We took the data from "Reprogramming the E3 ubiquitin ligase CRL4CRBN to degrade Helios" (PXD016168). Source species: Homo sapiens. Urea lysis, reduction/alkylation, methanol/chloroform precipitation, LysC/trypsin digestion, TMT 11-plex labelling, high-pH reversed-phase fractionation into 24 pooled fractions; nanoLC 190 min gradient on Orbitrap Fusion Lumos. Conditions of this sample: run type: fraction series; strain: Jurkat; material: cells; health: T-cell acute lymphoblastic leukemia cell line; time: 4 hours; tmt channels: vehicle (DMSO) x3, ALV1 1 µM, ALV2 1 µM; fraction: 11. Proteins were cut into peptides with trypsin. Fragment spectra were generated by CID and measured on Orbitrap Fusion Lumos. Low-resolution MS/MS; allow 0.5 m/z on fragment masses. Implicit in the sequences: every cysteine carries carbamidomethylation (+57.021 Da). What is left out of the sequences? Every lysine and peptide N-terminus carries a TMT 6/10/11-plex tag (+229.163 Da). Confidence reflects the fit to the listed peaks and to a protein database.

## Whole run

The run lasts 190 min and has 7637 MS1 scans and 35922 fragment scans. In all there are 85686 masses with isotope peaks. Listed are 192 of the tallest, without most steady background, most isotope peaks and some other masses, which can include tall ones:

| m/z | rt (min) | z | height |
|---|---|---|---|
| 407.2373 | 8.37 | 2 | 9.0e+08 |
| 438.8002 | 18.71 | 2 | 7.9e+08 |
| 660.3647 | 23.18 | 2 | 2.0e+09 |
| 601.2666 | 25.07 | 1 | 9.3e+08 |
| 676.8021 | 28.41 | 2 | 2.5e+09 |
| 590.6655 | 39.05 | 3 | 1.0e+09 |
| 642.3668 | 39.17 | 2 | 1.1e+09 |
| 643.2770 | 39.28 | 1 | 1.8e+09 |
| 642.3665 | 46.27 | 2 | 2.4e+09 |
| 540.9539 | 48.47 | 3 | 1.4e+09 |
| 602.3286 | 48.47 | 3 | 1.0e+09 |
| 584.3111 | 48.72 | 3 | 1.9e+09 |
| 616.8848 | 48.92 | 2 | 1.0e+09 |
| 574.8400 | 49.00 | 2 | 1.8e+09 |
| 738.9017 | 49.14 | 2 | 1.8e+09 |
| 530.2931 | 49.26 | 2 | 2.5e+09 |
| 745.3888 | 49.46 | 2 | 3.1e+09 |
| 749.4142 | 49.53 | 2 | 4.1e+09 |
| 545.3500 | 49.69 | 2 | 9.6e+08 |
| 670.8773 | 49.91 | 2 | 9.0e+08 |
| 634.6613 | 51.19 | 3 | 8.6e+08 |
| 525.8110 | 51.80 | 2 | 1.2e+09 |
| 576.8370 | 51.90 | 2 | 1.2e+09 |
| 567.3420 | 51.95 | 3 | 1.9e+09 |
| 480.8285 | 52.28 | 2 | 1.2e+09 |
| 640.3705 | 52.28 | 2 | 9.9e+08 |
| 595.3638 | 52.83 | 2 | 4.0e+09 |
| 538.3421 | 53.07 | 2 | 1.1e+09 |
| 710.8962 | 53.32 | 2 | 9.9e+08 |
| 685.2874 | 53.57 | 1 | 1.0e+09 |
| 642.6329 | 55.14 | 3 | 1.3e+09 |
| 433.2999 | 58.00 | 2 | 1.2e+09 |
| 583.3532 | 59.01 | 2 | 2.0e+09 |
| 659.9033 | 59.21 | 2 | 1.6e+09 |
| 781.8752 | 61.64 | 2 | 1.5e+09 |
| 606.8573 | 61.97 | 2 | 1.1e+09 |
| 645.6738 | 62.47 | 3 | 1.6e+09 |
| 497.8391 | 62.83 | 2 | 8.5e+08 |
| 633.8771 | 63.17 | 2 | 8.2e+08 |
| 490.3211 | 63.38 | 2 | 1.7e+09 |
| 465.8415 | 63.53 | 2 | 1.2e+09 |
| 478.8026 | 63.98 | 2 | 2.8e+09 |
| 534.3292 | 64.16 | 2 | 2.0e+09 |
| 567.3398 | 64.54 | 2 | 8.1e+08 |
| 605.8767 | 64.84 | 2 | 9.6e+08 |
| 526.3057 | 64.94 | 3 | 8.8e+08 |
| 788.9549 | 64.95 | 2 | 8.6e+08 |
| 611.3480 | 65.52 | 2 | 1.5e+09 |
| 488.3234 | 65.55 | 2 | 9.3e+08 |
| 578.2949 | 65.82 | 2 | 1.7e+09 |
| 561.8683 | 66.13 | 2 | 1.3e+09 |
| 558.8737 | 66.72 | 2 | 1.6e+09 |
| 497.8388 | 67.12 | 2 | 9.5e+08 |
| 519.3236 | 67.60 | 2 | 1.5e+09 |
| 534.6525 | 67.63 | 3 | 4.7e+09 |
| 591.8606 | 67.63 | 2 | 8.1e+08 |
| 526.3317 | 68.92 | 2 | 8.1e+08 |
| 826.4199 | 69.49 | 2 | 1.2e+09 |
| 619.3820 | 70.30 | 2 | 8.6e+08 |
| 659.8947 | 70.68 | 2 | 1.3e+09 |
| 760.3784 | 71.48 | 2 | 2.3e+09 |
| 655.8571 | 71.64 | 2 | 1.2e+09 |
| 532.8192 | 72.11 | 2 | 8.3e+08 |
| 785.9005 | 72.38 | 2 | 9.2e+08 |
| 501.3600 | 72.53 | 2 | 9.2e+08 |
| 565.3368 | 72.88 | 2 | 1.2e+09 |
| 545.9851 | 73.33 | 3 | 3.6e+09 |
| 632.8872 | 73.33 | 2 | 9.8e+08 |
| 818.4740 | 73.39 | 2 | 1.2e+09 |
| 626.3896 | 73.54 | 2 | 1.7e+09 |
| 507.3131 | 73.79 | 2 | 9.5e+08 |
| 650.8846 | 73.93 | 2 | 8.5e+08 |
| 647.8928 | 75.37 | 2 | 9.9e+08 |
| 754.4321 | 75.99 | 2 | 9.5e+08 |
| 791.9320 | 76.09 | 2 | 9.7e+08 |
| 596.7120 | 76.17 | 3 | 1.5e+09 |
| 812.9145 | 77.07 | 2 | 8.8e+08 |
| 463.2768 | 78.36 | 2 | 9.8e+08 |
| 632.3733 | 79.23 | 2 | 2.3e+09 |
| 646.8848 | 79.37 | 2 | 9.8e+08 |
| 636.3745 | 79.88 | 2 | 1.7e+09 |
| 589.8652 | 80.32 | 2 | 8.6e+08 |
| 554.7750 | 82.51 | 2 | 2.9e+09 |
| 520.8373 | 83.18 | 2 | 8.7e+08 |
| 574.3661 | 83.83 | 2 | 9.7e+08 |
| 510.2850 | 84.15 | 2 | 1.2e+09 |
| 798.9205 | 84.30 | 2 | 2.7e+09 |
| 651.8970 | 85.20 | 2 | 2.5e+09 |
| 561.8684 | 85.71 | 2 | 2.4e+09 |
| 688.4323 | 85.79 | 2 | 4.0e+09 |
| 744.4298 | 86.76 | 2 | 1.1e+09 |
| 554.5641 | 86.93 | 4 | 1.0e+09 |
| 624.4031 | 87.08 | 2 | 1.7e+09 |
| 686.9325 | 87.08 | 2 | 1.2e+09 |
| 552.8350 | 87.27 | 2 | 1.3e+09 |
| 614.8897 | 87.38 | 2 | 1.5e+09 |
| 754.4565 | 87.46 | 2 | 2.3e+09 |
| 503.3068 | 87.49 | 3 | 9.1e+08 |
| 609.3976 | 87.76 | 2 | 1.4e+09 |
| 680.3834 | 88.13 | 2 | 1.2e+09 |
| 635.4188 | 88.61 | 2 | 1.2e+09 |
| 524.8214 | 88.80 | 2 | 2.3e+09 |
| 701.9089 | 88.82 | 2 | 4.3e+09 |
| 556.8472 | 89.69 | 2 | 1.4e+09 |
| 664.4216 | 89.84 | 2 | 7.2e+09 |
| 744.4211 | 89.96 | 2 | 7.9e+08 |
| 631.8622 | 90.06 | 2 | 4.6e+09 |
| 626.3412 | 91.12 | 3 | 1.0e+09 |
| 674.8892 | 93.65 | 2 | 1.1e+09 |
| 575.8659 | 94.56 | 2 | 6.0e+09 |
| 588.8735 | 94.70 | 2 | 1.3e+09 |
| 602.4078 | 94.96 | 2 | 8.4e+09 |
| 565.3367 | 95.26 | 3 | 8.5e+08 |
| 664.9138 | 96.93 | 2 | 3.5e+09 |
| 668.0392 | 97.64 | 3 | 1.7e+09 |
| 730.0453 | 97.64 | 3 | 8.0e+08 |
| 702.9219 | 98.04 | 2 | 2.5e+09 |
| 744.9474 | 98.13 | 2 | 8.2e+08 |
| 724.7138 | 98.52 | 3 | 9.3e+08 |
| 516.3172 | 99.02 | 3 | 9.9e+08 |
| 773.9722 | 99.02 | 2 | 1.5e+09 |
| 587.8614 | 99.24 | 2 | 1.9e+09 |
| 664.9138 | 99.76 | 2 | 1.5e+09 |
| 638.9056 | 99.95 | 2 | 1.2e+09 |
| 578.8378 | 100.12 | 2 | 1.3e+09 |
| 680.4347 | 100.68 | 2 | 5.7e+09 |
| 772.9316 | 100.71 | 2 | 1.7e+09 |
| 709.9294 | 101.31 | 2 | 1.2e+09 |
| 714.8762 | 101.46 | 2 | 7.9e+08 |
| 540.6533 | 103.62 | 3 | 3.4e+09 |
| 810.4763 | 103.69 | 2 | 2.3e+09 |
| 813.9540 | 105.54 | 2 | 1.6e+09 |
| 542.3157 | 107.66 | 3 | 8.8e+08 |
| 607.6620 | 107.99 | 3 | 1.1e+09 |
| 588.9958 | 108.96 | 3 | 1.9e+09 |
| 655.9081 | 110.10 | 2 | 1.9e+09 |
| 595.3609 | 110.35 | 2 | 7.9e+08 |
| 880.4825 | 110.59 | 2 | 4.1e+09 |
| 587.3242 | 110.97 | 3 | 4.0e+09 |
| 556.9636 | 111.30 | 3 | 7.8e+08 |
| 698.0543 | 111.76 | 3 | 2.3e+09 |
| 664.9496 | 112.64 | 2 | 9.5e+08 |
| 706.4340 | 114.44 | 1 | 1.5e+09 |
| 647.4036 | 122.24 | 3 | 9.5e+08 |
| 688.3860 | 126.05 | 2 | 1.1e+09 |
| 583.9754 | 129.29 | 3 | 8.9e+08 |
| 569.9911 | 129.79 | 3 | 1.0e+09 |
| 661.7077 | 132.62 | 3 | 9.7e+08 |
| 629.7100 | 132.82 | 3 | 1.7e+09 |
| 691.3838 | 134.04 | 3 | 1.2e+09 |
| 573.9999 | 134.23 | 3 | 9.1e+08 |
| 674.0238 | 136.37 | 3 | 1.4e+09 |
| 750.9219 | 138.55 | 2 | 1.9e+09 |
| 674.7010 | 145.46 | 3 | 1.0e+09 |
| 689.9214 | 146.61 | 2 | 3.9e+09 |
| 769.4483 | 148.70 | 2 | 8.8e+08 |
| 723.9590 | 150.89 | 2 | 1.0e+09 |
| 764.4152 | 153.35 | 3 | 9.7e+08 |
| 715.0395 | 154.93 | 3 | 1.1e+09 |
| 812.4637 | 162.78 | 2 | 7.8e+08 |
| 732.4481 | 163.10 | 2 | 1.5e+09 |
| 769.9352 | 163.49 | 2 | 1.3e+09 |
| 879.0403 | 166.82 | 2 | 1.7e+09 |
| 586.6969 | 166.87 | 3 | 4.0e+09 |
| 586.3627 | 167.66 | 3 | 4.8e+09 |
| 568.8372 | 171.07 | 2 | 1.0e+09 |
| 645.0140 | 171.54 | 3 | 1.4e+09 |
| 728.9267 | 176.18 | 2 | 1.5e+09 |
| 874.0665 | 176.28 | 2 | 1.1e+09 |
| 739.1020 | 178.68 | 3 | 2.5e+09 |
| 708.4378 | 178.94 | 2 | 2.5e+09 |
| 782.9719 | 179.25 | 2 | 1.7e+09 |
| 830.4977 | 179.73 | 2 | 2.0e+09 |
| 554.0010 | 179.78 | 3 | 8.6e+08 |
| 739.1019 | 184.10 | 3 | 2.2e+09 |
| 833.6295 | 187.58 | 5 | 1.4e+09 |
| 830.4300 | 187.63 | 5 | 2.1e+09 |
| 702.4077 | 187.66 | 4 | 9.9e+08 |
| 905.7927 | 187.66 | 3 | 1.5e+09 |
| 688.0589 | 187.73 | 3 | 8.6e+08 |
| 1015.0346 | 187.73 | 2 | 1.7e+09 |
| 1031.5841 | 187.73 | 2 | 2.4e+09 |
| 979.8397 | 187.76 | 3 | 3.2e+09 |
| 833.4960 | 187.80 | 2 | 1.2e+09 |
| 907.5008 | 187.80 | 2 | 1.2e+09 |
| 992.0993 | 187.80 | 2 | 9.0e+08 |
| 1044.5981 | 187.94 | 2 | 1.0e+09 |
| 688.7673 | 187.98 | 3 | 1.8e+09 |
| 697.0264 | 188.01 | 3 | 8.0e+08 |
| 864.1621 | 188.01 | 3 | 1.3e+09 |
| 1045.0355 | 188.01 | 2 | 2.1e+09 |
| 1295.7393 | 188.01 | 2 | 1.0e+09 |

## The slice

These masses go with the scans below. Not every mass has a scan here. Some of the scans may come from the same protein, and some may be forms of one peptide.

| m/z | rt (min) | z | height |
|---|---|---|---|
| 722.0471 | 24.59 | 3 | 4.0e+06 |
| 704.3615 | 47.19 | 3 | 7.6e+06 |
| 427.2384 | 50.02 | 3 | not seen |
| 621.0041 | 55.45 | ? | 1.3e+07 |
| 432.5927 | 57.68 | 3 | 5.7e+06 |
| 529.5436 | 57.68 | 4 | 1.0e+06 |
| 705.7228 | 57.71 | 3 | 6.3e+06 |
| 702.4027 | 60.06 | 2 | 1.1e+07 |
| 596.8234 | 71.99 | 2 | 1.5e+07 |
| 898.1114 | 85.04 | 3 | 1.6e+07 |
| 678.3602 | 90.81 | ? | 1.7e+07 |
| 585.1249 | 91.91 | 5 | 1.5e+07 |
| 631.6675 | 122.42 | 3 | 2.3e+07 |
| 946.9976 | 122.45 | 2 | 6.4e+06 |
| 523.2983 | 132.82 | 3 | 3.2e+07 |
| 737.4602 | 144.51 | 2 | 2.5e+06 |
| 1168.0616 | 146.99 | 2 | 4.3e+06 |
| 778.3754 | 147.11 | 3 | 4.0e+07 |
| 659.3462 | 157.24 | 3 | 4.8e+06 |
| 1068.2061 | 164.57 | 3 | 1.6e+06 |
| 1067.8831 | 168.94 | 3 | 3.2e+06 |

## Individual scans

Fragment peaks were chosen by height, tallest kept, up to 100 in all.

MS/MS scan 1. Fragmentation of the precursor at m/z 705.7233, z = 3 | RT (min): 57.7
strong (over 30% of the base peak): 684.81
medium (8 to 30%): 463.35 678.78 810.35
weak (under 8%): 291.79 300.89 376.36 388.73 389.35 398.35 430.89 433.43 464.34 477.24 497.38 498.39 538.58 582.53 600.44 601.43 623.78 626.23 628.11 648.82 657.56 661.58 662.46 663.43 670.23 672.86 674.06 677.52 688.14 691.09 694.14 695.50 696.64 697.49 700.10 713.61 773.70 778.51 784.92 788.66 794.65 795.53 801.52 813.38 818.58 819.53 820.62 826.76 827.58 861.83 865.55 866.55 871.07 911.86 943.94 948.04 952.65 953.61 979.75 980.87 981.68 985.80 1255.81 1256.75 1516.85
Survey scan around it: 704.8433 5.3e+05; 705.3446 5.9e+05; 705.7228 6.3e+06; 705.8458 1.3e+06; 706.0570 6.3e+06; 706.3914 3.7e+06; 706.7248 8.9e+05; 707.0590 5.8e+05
Possible sequences: {"PAVPTVASSTDM[Oxidation]LHSK": "99%"}
From: Cytoskeleton-associated protein 5 (CKAP5, Q14008)
Peak annotations: 300.89 = y3²⁺; 376.36 = y1; 398.35 = b2; 430.89 = y5²⁺; 463.35 = y2; 464.34 = y2 13C; 497.38 = b3; 498.39 = b3 13C; 600.44 = y3; 661.58 = y10²⁺; 700.10 = parent-H2O³⁺; 794.65 = b6; 810.35 = y13²⁺; 865.55 = b7; 866.55 = b7 13C; 952.65 = b8

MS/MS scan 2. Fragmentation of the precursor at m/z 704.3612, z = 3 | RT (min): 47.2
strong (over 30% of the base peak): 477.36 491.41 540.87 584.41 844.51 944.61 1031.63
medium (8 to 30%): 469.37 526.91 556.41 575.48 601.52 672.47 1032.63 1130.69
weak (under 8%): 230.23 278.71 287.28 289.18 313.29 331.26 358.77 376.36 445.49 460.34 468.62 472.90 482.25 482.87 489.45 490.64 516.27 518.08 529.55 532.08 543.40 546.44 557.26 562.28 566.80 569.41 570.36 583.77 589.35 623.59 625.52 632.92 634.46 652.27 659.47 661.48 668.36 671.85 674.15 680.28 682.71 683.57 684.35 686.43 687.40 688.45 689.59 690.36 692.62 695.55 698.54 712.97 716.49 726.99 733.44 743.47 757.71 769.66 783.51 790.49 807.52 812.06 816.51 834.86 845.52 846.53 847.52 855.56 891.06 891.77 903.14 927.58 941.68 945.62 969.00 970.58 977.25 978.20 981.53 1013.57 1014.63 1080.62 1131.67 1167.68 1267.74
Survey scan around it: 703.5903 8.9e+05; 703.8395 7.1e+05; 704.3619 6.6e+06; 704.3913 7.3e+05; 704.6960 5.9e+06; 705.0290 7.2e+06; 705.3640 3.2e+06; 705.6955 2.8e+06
Possible sequences: {"TPQCQHVSPGMLGSINR": "99%"}
From: Mis18-binding protein 1 (MIS18BP1, Q6P0N0)
Peak annotations: 289.18 = y2; 331.26 = b1; 472.90 = y9²⁺; 491.41 = b6²⁺; 540.87 = b7²⁺; 546.44 = y5; 556.41 = b3; 557.26 = b3 13C; 575.48 = b8-H2O²⁺; 584.41 = b8²⁺; 632.92 = b9²⁺; 634.46 = y12²⁺; 659.47 = y6; 661.48 = b10²⁺; 688.45 = a4; 716.49 = b4; 726.99 = b11²⁺; 783.51 = b12²⁺; 790.49 = y7; 816.51 = a5; 844.51 = b5; 845.52 = b5 13C; 847.52 = y8; 891.06 = y16²⁺; 944.61 = y9; 945.62 = y9 13C; 969.00 = b16²⁺; 981.53 = b6; 1013.57 = y10-H2O; 1014.63 = y10-H2O 13C; 1031.63 = y10; 1032.63 = y10 13C; 1080.62 = b7; 1130.69 = y11; 1131.67 = y11 13C; 1167.68 = b8; 1267.74 = y12

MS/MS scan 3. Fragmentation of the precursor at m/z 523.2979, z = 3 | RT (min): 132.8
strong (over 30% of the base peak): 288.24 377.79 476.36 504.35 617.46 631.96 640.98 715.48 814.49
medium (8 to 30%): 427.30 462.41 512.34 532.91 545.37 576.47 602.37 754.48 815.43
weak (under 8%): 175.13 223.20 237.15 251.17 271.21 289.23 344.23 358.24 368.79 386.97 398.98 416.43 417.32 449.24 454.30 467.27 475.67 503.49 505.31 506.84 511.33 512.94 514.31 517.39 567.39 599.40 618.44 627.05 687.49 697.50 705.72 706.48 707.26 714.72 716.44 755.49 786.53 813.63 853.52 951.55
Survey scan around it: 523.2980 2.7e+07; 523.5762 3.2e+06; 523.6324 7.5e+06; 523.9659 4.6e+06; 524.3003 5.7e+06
Possible sequences: {"WEGLVHISELR": "99%"}
From: ATP-dependent RNA helicase DHX8 (DHX8, Q14562)
Peak annotations: 175.13 = y1; 288.24 = y2; 377.79 = y6²⁺; 417.32 = y3; 427.30 = y7²⁺; 476.36 = b6²⁺; 504.35 = y4; 505.31 = y4 13C; 512.34 = y9²⁺; 532.91 = b7²⁺; 545.37 = b2; 567.39 = b8-H2O²⁺; 576.47 = b8²⁺; 602.37 = b3; 617.46 = y5; 618.44 = y5 13C; 631.96 = b9-H2O²⁺; 640.98 = b9²⁺; 687.49 = a4; 715.48 = b4; 716.44 = b4 13C; 754.48 = y6; 755.49 = y6 13C; 814.49 = b5; 815.43 = b5 13C; 853.52 = y7; 951.55 = b6

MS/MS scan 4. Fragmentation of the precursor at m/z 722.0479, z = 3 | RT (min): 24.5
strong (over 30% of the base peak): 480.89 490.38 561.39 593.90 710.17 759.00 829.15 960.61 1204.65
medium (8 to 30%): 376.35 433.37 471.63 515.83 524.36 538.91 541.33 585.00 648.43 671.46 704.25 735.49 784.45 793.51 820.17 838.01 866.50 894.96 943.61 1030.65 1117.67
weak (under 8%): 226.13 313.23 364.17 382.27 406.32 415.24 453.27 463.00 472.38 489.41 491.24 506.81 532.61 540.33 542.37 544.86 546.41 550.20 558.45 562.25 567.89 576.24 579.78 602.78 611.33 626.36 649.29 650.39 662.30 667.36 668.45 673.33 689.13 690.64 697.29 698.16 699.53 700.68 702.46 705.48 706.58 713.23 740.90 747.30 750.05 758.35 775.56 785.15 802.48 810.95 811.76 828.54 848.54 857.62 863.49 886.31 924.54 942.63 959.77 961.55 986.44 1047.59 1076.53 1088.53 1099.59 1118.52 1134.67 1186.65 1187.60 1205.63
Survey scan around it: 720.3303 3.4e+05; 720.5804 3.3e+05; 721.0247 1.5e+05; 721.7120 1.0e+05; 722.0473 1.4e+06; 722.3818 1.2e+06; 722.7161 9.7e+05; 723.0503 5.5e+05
Possible sequences: {"QIAESANSSSPQSSAGGK": "99%"}
From: Probable helicase with zinc finger domain (HELZ, P42694)
Peak annotations: 376.35 = y1; 433.37 = y2; 480.89 = y8²⁺; 490.38 = y3; 491.24 = y3 13C; 524.36 = y9²⁺ or b3-H2O; 561.39 = y4; 562.25 = y4 13C; 567.89 = y10²⁺; 593.90 = b10-H2O²⁺; 611.33 = y11²⁺; 648.43 = y5; 649.29 = y5 13C; 668.45 = y12²⁺; 671.46 = b4; 704.25 = y13²⁺; 735.49 = y6; 759.00 = b13²⁺; 793.51 = b14-H2O²⁺; 802.48 = b14²⁺; 829.15 = b15-H2O²⁺; 838.01 = b15²⁺; 863.49 = y7; 866.50 = b16²⁺; 894.96 = b17²⁺; 942.63 = y8-H2O; 943.61 = b7; 960.61 = y8; 961.55 = y8 13C; 1030.65 = b8; 1047.59 = y9; 1117.67 = b9; 1118.52 = b9 13C; 1134.67 = y10; 1186.65 = b10-H2O; 1204.65 = b10; 1205.63 = b10 13C

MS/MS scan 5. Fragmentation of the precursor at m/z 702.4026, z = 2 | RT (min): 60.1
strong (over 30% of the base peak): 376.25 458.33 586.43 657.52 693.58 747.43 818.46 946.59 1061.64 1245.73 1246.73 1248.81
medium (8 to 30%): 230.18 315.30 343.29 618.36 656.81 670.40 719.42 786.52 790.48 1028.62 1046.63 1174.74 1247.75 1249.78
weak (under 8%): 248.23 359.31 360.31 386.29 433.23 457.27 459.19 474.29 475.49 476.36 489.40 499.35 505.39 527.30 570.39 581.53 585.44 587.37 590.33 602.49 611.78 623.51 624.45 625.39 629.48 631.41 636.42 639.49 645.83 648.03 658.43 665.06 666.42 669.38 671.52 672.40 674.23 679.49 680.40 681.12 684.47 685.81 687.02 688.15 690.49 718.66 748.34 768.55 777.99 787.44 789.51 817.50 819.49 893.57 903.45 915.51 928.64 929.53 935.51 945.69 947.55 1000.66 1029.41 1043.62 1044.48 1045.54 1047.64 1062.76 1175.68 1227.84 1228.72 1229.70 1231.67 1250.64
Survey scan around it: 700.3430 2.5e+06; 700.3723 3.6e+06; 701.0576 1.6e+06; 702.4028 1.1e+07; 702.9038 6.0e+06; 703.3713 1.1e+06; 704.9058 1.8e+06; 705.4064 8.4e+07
Possible sequences: {"IDCEAPLK": "99%"}
From: Zinc finger protein neuro-d4 (DPF1, Q92782)
Peak annotations: 315.30 = a1; 343.29 = b1; 376.25 = y1; 458.33 = b2; 459.19 = b2 13C; 489.40 = y2; 586.43 = y3; 587.37 = y3 13C; 590.33 = a3; 618.36 = b3; 657.52 = y4; 658.43 = y4 13C; 693.58 = parent-H2O²⁺; 719.42 = a4; 747.43 = b4; 748.34 = b4 13C; 768.55 = y5-H2O; 786.52 = y5; 787.44 = y5 13C; 790.48 = a5; 818.46 = b5; 819.49 = b5 13C; 915.51 = b6; 928.64 = y6-H2O; 929.53 = y6-NH3; 946.59 = y6; 947.55 = y6 13C; 1000.66 = a7; 1028.62 = b7; 1061.64 = y7; 1062.76 = y7 13C

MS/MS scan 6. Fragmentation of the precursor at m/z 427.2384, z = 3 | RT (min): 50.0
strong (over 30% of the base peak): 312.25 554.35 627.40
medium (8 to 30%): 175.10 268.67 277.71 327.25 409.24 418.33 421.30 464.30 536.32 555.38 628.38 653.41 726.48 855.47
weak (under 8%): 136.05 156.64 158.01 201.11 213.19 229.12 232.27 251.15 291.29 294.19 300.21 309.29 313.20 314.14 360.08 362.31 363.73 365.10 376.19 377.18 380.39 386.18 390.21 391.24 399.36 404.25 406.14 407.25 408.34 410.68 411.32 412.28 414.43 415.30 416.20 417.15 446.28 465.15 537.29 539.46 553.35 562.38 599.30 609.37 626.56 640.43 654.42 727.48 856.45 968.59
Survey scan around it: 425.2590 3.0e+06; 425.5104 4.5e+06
Possible sequences: {"FSYVELHR": "99%"}
From: Mitochondrial glutathione transporter SLC25A40 (SLC25A40, Q8TBP6)
Peak annotations: 136.05 = immonium Y; 156.64 = y2²⁺; 175.10 = y1; 268.67 = y4-H2O²⁺; 277.71 = y4²⁺; 294.19 = y2-H2O; 312.25 = y2; 327.25 = y5²⁺; 363.73 = b4²⁺; 408.34 = y3-NH3; 421.30 = parent-H2O³⁺; 446.28 = b2-H2O; 464.30 = b2; 465.15 = b2 13C; 536.32 = y4-H2O; 537.29 = y4-H2O 13C; 553.35 = b7²⁺; 554.35 = y4; 555.38 = y4 13C; 609.37 = b3-H2O; 627.40 = b3; 628.38 = b3 13C; 653.41 = y5; 654.42 = y5 13C; 726.48 = b4; 727.48 = b4 13C; 855.47 = b5; 856.45 = b5 13C; 968.59 = b6

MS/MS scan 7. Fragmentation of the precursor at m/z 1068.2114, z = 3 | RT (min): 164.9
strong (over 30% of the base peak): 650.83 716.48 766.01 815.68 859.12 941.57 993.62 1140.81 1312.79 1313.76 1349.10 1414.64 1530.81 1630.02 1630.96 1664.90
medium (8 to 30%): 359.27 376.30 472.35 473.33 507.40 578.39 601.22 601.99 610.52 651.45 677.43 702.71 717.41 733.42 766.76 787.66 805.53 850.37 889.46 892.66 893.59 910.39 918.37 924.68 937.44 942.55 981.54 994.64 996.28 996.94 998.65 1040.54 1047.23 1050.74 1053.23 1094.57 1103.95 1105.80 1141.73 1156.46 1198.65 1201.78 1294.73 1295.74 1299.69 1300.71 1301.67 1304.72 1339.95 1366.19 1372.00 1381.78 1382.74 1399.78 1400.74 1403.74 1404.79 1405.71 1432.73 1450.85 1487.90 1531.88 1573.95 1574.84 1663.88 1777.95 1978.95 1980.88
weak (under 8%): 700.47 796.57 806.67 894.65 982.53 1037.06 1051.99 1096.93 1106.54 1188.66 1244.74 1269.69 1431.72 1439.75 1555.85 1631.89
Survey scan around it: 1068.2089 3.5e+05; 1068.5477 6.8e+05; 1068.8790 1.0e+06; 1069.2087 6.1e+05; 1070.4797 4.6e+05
Possible sequences: {"TEQQPQPYVMVVSSSN[Deamidated]GFTSQVAMK": "55%", "TEQQPQPYVMVVSSSNGFTSQ[Deamidated]VAMK": "5%"}
Localization is not certain.
From: ETS-related transcription factor Elf-1 (ELF1, P32519), if the peptide is right
Peak annotations for the first candidate: 359.27 = y1-NH3; 376.30 = y1; 507.40 = y2; 578.39 = y3; 677.43 = y4; 700.47 = y11²⁺; 716.48 = b4; 717.41 = b4 13C; 766.01 = b11²⁺; 787.66 = y13²⁺; 796.57 = b5-NH3; 805.53 = y5; 815.68 = b12²⁺; 859.12 = b13²⁺; 892.66 = y6; 893.59 = y6 13C; 941.57 = b6; 942.55 = b6 13C; 993.62 = y7; 994.64 = y7 13C; 1105.80 = b18²⁺; 1140.81 = y8; 1141.73 = y8 13C; 1156.46 = b19²⁺; 1201.78 = b8; 1294.73 = y10-H2O; 1295.74 = y10-NH3; 1300.71 = b9; 1301.67 = b9 13C; 1312.79 = y10; 1339.95 = b23-H2O²⁺; 1349.10 = b23²⁺; 1381.78 = y11-H2O; 1382.74 = y11-NH3; 1399.78 = y11; 1400.74 = y11 13C; 1403.74 = a10; 1414.64 = b24²⁺; 1431.72 = b10; 1530.81 = b11; 1531.88 = b11 13C; 1555.85 = y13-H2O; 1573.95 = y13; 1630.02 = b12; 1630.96 = b12 13C

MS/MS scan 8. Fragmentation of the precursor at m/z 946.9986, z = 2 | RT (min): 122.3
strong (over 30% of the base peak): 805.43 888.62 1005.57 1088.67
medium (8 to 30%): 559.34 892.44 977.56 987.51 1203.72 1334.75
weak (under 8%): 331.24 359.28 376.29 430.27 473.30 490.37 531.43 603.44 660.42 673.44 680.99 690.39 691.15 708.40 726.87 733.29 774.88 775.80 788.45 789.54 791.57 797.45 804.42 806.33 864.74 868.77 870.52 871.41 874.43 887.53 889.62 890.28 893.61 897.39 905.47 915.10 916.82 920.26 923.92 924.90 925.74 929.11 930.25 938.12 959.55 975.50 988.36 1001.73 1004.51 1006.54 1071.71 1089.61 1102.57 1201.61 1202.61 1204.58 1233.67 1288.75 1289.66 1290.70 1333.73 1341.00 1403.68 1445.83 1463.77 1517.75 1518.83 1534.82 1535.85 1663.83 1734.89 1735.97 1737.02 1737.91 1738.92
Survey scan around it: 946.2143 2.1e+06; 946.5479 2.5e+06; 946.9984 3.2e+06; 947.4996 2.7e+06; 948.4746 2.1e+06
Possible sequences: {"EAEMDSIPMGLNK": "99%"}
From: ATP-dependent RNA helicase DHX8 (DHX8, Q14562)
Peak annotations: 376.29 = y1; 490.37 = y2; 559.34 = b3; 603.44 = y3; 660.42 = y4; 690.39 = b4; 791.57 = y5; 805.43 = b5; 806.33 = b5 13C; 870.52 = y6-H2O; 871.41 = y6-H2O 13C; 874.43 = b6-H2O; 888.62 = y6; 889.62 = y6 13C; 892.44 = b6; 893.61 = b6 13C; 938.12 = parent-H2O²⁺; 977.56 = a7; 987.51 = b7-H2O; 988.36 = b7-H2O 13C; 1001.73 = y7; 1005.57 = b7; 1006.54 = b7 13C; 1088.67 = y8; 1089.61 = y8 13C; 1102.57 = b8; 1203.72 = y9; 1204.58 = y9 13C; 1233.67 = b9; 1290.70 = b10; 1334.75 = y10; 1403.68 = b11; 1463.77 = y11; 1517.75 = b12; 1518.83 = b12 13C; 1534.82 = y12; 1535.85 = y12 13C

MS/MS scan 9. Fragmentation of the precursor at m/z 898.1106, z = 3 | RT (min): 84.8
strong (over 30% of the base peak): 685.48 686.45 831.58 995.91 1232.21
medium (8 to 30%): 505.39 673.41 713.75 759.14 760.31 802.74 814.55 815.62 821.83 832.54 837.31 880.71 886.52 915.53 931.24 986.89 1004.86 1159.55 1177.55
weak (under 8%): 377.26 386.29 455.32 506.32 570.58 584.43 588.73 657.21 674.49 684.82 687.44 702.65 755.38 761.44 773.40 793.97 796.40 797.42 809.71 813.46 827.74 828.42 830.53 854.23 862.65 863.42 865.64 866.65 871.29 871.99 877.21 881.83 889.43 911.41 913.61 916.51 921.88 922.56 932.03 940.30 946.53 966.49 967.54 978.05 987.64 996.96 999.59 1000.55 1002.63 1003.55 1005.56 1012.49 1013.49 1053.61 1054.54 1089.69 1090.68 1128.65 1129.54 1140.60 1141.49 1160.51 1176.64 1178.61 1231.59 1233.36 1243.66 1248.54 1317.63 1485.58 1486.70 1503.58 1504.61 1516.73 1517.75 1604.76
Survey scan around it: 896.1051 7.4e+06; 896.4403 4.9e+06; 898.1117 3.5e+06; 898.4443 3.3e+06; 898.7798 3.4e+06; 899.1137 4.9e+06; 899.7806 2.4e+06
Possible sequences: {"FQPASAPAEDCISSSTEPKPD": "99%"}
From: Cytoskeleton-associated protein 5 (CKAP5, Q14008)
Peak annotations: 377.26 = b1; 505.39 = b2; 506.32 = b2 13C; 584.43 = b3-H2O; 673.41 = b4; 674.49 = b4 13C; 685.48 = y4; 686.45 = y4 13C; 759.14 = b12²⁺; 802.74 = b13²⁺; 814.55 = y5; 815.62 = y5 13C; 831.58 = b6; 832.54 = b6 13C; 880.71 = b15-H2O²⁺; 915.53 = y6; 916.51 = y6 13C; 931.24 = b16-H2O²⁺ or y15²⁺; 995.91 = b17-H2O²⁺; 999.59 = b8; 1002.63 = y7; 1004.86 = b17²⁺; 1089.69 = y8; 1090.68 = y8 13C; 1128.65 = b9; 1159.55 = y9-NH3; 1160.51 = y9-NH3 13C; 1176.64 = y9; 1231.59 = b19²⁺; 1243.66 = b10; 1516.73 = b12

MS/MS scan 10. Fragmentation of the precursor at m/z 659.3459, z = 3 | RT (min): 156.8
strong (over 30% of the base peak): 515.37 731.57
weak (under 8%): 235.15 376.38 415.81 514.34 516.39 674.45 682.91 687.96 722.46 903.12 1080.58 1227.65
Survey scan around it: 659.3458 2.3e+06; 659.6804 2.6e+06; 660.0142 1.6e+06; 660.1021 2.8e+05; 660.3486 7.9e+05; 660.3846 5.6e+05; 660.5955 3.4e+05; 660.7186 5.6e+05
Possible sequences: {"LGDPHFYQDSLWLR": "90%"}
From: Transmembrane protein 138 (TMEM138, Q9NPI0)
Peak annotations: 515.37 = b3; 516.39 = b3 13C; 674.45 = y5; 722.46 = y11-H2O²⁺; 731.57 = y11²⁺; 1080.58 = y8; 1227.65 = y9

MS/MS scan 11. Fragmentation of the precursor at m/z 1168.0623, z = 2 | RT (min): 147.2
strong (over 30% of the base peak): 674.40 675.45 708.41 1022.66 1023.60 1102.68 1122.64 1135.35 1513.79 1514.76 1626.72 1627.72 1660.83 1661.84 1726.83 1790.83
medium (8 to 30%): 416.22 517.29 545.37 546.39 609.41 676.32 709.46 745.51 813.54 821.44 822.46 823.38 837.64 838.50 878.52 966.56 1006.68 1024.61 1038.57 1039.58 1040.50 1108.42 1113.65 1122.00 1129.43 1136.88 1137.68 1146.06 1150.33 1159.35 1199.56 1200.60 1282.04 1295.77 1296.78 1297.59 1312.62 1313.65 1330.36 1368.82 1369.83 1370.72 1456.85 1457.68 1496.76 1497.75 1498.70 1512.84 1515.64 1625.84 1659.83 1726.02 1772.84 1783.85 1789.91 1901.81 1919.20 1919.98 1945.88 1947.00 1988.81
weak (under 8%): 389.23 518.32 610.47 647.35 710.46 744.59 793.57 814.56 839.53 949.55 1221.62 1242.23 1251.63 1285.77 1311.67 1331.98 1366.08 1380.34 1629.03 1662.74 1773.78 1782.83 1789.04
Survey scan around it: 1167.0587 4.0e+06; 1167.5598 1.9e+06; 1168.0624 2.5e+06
Possible sequences: {"VSEEFGCCLGQ[Deamidated]EVGYTIR with an M+1 precursor": "90%"}
From: ATP-dependent RNA helicase DHX8 (DHX8, Q14562)
Peak annotations: 389.23 = y3; 416.22 = b2; 517.29 = a3; 545.37 = b3; 546.39 = b3 13C; 609.41 = y5; 610.47 = y5 13C; 674.40 = b4; 675.45 = b4 13C; 708.41 = y6; 709.46 = y6 13C; 793.57 = a5; 821.44 = b5; 837.64 = y7; 878.52 = b6; 949.55 = y8-NH3; 966.56 = y8; 1023.60 = y9; 1024.61 = y9 13C; 1038.57 = b7; 1311.67 = b9; 1368.82 = b10; 1456.85 = y12; 1457.68 = y12 13C; 1497.75 = b11; 1498.70 = b11 13C; 1513.79 = y13; 1626.72 = b12; 1627.72 = b12 13C; 1660.83 = y14; 1772.84 = y15-NH3; 1773.78 = y15-NH3 13C; 1782.83 = b14; 1783.85 = b14 13C; 1789.91 = y15; 1945.88 = b15

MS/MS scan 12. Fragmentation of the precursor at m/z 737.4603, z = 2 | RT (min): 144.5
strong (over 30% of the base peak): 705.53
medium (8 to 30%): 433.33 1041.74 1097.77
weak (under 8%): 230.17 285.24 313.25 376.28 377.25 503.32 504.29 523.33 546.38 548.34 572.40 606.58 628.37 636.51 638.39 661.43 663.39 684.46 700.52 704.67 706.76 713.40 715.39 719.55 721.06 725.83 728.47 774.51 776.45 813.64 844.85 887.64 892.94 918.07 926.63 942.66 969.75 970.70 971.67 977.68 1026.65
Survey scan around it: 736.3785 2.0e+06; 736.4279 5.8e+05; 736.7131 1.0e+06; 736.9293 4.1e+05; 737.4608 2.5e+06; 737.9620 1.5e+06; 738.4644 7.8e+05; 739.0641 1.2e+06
Possible sequences: {"M[Oxidation]PLLLIDGK": "99%"}
From: Lymphocyte cytosolic protein 2 (LCP2, Q13094)
Peak annotations: 376.28 = y1; 377.25 = b1; 433.33 = y2; 548.34 = y3; 728.47 = parent-H2O²⁺; 774.51 = y5; 1041.74 = b7; 1097.77 = y8

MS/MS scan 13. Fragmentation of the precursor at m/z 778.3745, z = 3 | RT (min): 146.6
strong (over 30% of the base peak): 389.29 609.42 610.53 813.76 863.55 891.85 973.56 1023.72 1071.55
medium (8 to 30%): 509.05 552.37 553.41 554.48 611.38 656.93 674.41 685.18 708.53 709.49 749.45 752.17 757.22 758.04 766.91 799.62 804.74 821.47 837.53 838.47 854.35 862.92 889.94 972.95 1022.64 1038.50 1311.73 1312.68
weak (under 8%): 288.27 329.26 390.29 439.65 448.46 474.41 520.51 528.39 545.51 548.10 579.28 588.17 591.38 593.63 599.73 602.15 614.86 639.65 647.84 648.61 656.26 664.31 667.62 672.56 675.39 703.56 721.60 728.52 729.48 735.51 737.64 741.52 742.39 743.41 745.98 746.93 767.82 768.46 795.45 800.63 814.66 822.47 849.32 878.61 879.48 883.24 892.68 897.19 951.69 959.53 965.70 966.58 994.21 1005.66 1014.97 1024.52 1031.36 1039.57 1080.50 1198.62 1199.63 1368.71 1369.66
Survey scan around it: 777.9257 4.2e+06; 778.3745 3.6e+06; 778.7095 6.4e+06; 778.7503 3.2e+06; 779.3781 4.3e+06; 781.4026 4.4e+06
Possible sequences: {"VSEEFGCCLGQEVGYTIR": "99%"}
From: ATP-dependent RNA helicase DHX8 (DHX8, Q14562)
Peak annotations: 288.27 = y2; 329.26 = b1; 389.29 = y3; 390.29 = y3 13C; 545.51 = b3; 552.37 = y4; 553.41 = y4 13C; 591.38 = y5-H2O; 609.42 = y5; 674.41 = b4; 685.18 = b10²⁺; 708.53 = y6; 728.52 = y12²⁺; 757.22 = y13²⁺; 813.76 = b12²⁺; 821.47 = b5; 822.47 = b5 13C; 837.53 = y7; 838.47 = y7 13C; 862.92 = b13²⁺; 878.61 = b6; 891.85 = b14²⁺; 959.53 = y16²⁺; 965.70 = y8; 966.58 = y8 13C; 972.95 = b15²⁺; 1022.64 = y9; 1023.72 = b16²⁺; 1038.50 = b7; 1039.57 = b7 13C; 1198.62 = b8; 1199.63 = b8 13C; 1311.73 = b9; 1368.71 = b10

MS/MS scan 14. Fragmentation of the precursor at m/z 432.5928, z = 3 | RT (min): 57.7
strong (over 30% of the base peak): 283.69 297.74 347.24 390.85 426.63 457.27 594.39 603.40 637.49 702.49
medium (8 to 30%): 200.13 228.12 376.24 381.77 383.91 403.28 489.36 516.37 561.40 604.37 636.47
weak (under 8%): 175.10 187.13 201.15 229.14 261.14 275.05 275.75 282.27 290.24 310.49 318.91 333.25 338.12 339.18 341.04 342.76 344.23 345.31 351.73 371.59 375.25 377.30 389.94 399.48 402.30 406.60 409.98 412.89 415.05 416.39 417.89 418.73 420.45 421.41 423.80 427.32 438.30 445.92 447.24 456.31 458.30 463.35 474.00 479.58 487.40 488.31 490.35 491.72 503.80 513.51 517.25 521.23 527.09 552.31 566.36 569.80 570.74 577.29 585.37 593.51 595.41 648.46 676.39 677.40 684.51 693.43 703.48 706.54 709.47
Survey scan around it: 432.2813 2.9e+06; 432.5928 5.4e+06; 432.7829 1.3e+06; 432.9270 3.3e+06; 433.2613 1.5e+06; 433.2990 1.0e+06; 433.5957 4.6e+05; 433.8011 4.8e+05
Possible sequences: {"NLHVSLLDR": "99%"}
From: Probable helicase with zinc finger domain (HELZ, P42694)
Peak annotations: 175.10 = y1; 290.24 = y2; 297.74 = b3²⁺; 344.23 = b1; 347.24 = b4²⁺; 351.73 = y6²⁺; 381.77 = b5-H2O²⁺; 390.85 = b5²⁺; 403.28 = y3; 420.45 = y7²⁺; 426.63 = parent-H2O³⁺; 457.27 = b2; 458.30 = b2 13C; 516.37 = y4; 517.25 = y4 13C; 561.40 = b8²⁺; 594.39 = b3; 595.41 = b3 13C; 603.40 = y5; 604.37 = y5 13C; 702.49 = y6; 703.48 = y6 13C

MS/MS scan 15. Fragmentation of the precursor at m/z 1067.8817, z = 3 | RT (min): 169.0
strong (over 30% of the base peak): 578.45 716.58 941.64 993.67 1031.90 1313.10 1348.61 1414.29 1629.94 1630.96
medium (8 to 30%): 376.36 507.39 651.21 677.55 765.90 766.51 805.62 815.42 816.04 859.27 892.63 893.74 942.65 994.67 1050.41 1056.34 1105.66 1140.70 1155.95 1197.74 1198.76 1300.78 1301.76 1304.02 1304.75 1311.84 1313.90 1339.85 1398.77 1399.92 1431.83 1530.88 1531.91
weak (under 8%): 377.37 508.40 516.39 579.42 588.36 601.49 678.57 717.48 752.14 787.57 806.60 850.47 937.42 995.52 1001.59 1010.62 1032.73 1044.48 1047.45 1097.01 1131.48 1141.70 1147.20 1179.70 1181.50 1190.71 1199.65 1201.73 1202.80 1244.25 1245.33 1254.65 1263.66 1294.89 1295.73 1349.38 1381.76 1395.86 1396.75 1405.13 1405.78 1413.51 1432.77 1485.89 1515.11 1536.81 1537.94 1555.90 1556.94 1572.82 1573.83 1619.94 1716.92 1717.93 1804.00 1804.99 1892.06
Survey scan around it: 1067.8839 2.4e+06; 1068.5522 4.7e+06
Possible sequences: {"TEQQPQPYVMVVSSSNGFTSQVAMK": "99%"}
From: ETS-related transcription factor Elf-1 (ELF1, P32519)
Peak annotations: 376.36 = y1; 377.37 = y1 13C; 507.39 = y2; 508.40 = y2 13C; 578.45 = y3; 579.42 = y3 13C; 588.36 = b3; 651.21 = b9²⁺; 677.55 = y4; 678.57 = y4 13C; 716.58 = b4 or b10²⁺; 805.62 = y5; 815.42 = b12²⁺; 859.27 = b13²⁺; 892.63 = y6; 893.74 = y6 13C; 941.64 = b6; 942.65 = b6 13C; 993.67 = y7; 994.67 = y7 13C; 1010.62 = a7; 1031.90 = b17²⁺; 1140.70 = y8; 1141.70 = y8 13C; 1155.95 = b19²⁺; 1179.70 = y9-H2O; 1197.74 = y9; 1198.76 = y9 13C; 1201.73 = b8; 1202.80 = b8 13C; 1300.78 = b9; 1301.76 = b9 13C; 1304.02 = b22-H2O²⁺; 1311.84 = y10; 1313.10 = b22²⁺; 1348.61 = b23²⁺; 1381.76 = y11-NH3; 1398.77 = y11; 1399.92 = y11 13C; 1431.83 = b10; 1432.77 = b10 13C; 1485.89 = y12; 1530.88 = b11; 1531.91 = b11 13C; 1555.90 = y13-NH3; 1556.94 = y13-NH3 13C; 1572.82 = y13; 1573.83 = y13 13C; 1629.94 = b12; 1630.96 = b12 13C; 1716.92 = b13; 1717.93 = b13 13C; 1804.00 = b14; 1804.99 = b14 13C

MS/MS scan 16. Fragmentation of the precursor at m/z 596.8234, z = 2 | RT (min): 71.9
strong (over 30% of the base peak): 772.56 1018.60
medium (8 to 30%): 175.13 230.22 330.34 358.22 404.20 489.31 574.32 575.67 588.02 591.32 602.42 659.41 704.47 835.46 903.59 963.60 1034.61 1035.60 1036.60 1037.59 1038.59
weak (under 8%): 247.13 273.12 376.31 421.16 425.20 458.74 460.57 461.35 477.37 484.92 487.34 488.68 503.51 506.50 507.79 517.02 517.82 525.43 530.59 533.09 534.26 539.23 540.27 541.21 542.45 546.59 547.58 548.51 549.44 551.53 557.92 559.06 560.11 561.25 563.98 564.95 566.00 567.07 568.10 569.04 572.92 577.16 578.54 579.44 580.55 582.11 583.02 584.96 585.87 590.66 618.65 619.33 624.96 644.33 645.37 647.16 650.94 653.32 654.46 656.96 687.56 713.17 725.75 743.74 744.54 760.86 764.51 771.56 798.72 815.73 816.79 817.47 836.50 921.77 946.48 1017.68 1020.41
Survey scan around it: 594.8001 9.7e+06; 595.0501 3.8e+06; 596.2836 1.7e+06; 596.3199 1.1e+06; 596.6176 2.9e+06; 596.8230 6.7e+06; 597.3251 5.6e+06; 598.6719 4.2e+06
Possible sequences: {"QMLGIMDR": "99%"}
From: ATP-dependent RNA helicase DHX8 (DHX8, Q14562)
Peak annotations: 175.13 = y1; 273.12 = y2-NH3; 330.34 = a1; 358.22 = b1; 404.20 = y3-NH3; 421.16 = y3; 461.35 = a2; 489.31 = b2; 574.32 = a3 or y5-NH3; 588.02 = parent-H2O²⁺; 591.32 = y5; 602.42 = b3; 659.41 = b4; 704.47 = y6; 744.54 = a5; 772.56 = b5; 835.46 = y7; 836.50 = y7 13C; 903.59 = b6; 1018.60 = b7

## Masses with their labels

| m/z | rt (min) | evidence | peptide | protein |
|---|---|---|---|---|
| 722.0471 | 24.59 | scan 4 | QIAESANSSSPQSSAGGK | HELZ |
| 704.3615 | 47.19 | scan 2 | TPQCQHVSPGMLGSINR | MIS18BP1 |
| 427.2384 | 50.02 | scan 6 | FSYVELHR | SLC25A40 |
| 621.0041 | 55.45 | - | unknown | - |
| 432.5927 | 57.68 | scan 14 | NLHVSLLDR | HELZ |
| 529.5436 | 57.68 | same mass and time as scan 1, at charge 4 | PAVPTVASSTDM[Oxidation]LHSK | CKAP5 |
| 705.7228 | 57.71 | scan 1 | PAVPTVASSTDM[Oxidation]LHSK | CKAP5 |
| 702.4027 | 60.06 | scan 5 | IDCEAPLK | DPF1 |
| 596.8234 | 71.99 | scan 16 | QMLGIMDR | DHX8 |
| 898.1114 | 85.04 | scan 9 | FQPASAPAEDCISSSTEPKPD | CKAP5 |
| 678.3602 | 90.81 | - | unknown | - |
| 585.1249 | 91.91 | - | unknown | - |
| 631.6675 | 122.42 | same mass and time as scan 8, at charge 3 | EAEMDSIPMGLNK | DHX8 |
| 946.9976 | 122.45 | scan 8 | EAEMDSIPMGLNK | DHX8 |
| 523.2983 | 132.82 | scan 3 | WEGLVHISELR | DHX8 |
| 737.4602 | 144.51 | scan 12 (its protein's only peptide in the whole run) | M[Oxidation]PLLLIDGK | LCP2 (rests on one peptide) |
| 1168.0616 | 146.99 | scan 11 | VSEEFGCCLGQ[Deamidated]EVGYTIR with an M+1 precursor | DHX8 |
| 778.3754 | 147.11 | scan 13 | VSEEFGCCLGQEVGYTIR | DHX8 |
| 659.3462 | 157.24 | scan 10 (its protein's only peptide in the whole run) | LGDPHFYQDSLWLR | TMEM138 (rests on one peptide) |
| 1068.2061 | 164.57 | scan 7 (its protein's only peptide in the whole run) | TEQQPQPYVMVVSSSN[Deamidated]GFTSQVAMK (uncertain) | ELF1, if the peptide is right (rests on one peptide) |
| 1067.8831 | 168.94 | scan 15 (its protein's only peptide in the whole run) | TEQQPQPYVMVVSSSNGFTSQVAMK | ELF1 (rests on one peptide) |

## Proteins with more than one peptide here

- Scans 1 and 9: 2 peptides of Cytoskeleton-associated protein 5 (CKAP5, Q14008). These scans cover residues 1103-1123 and 1966-1981 of its 2032 residues.
- Scans 3, 8, 11, 13 and 16: 4 peptides of ATP-dependent RNA helicase DHX8 (DHX8, Q14562). These scans cover residues 291-301, 495-507, 630-647 and 1081-1088 of its 1220 residues.
- Scans 4 and 14: 2 peptides of Probable helicase with zinc finger domain (HELZ, P42694). These scans cover residues 839-847 and 1874-1891 of its 1942 residues.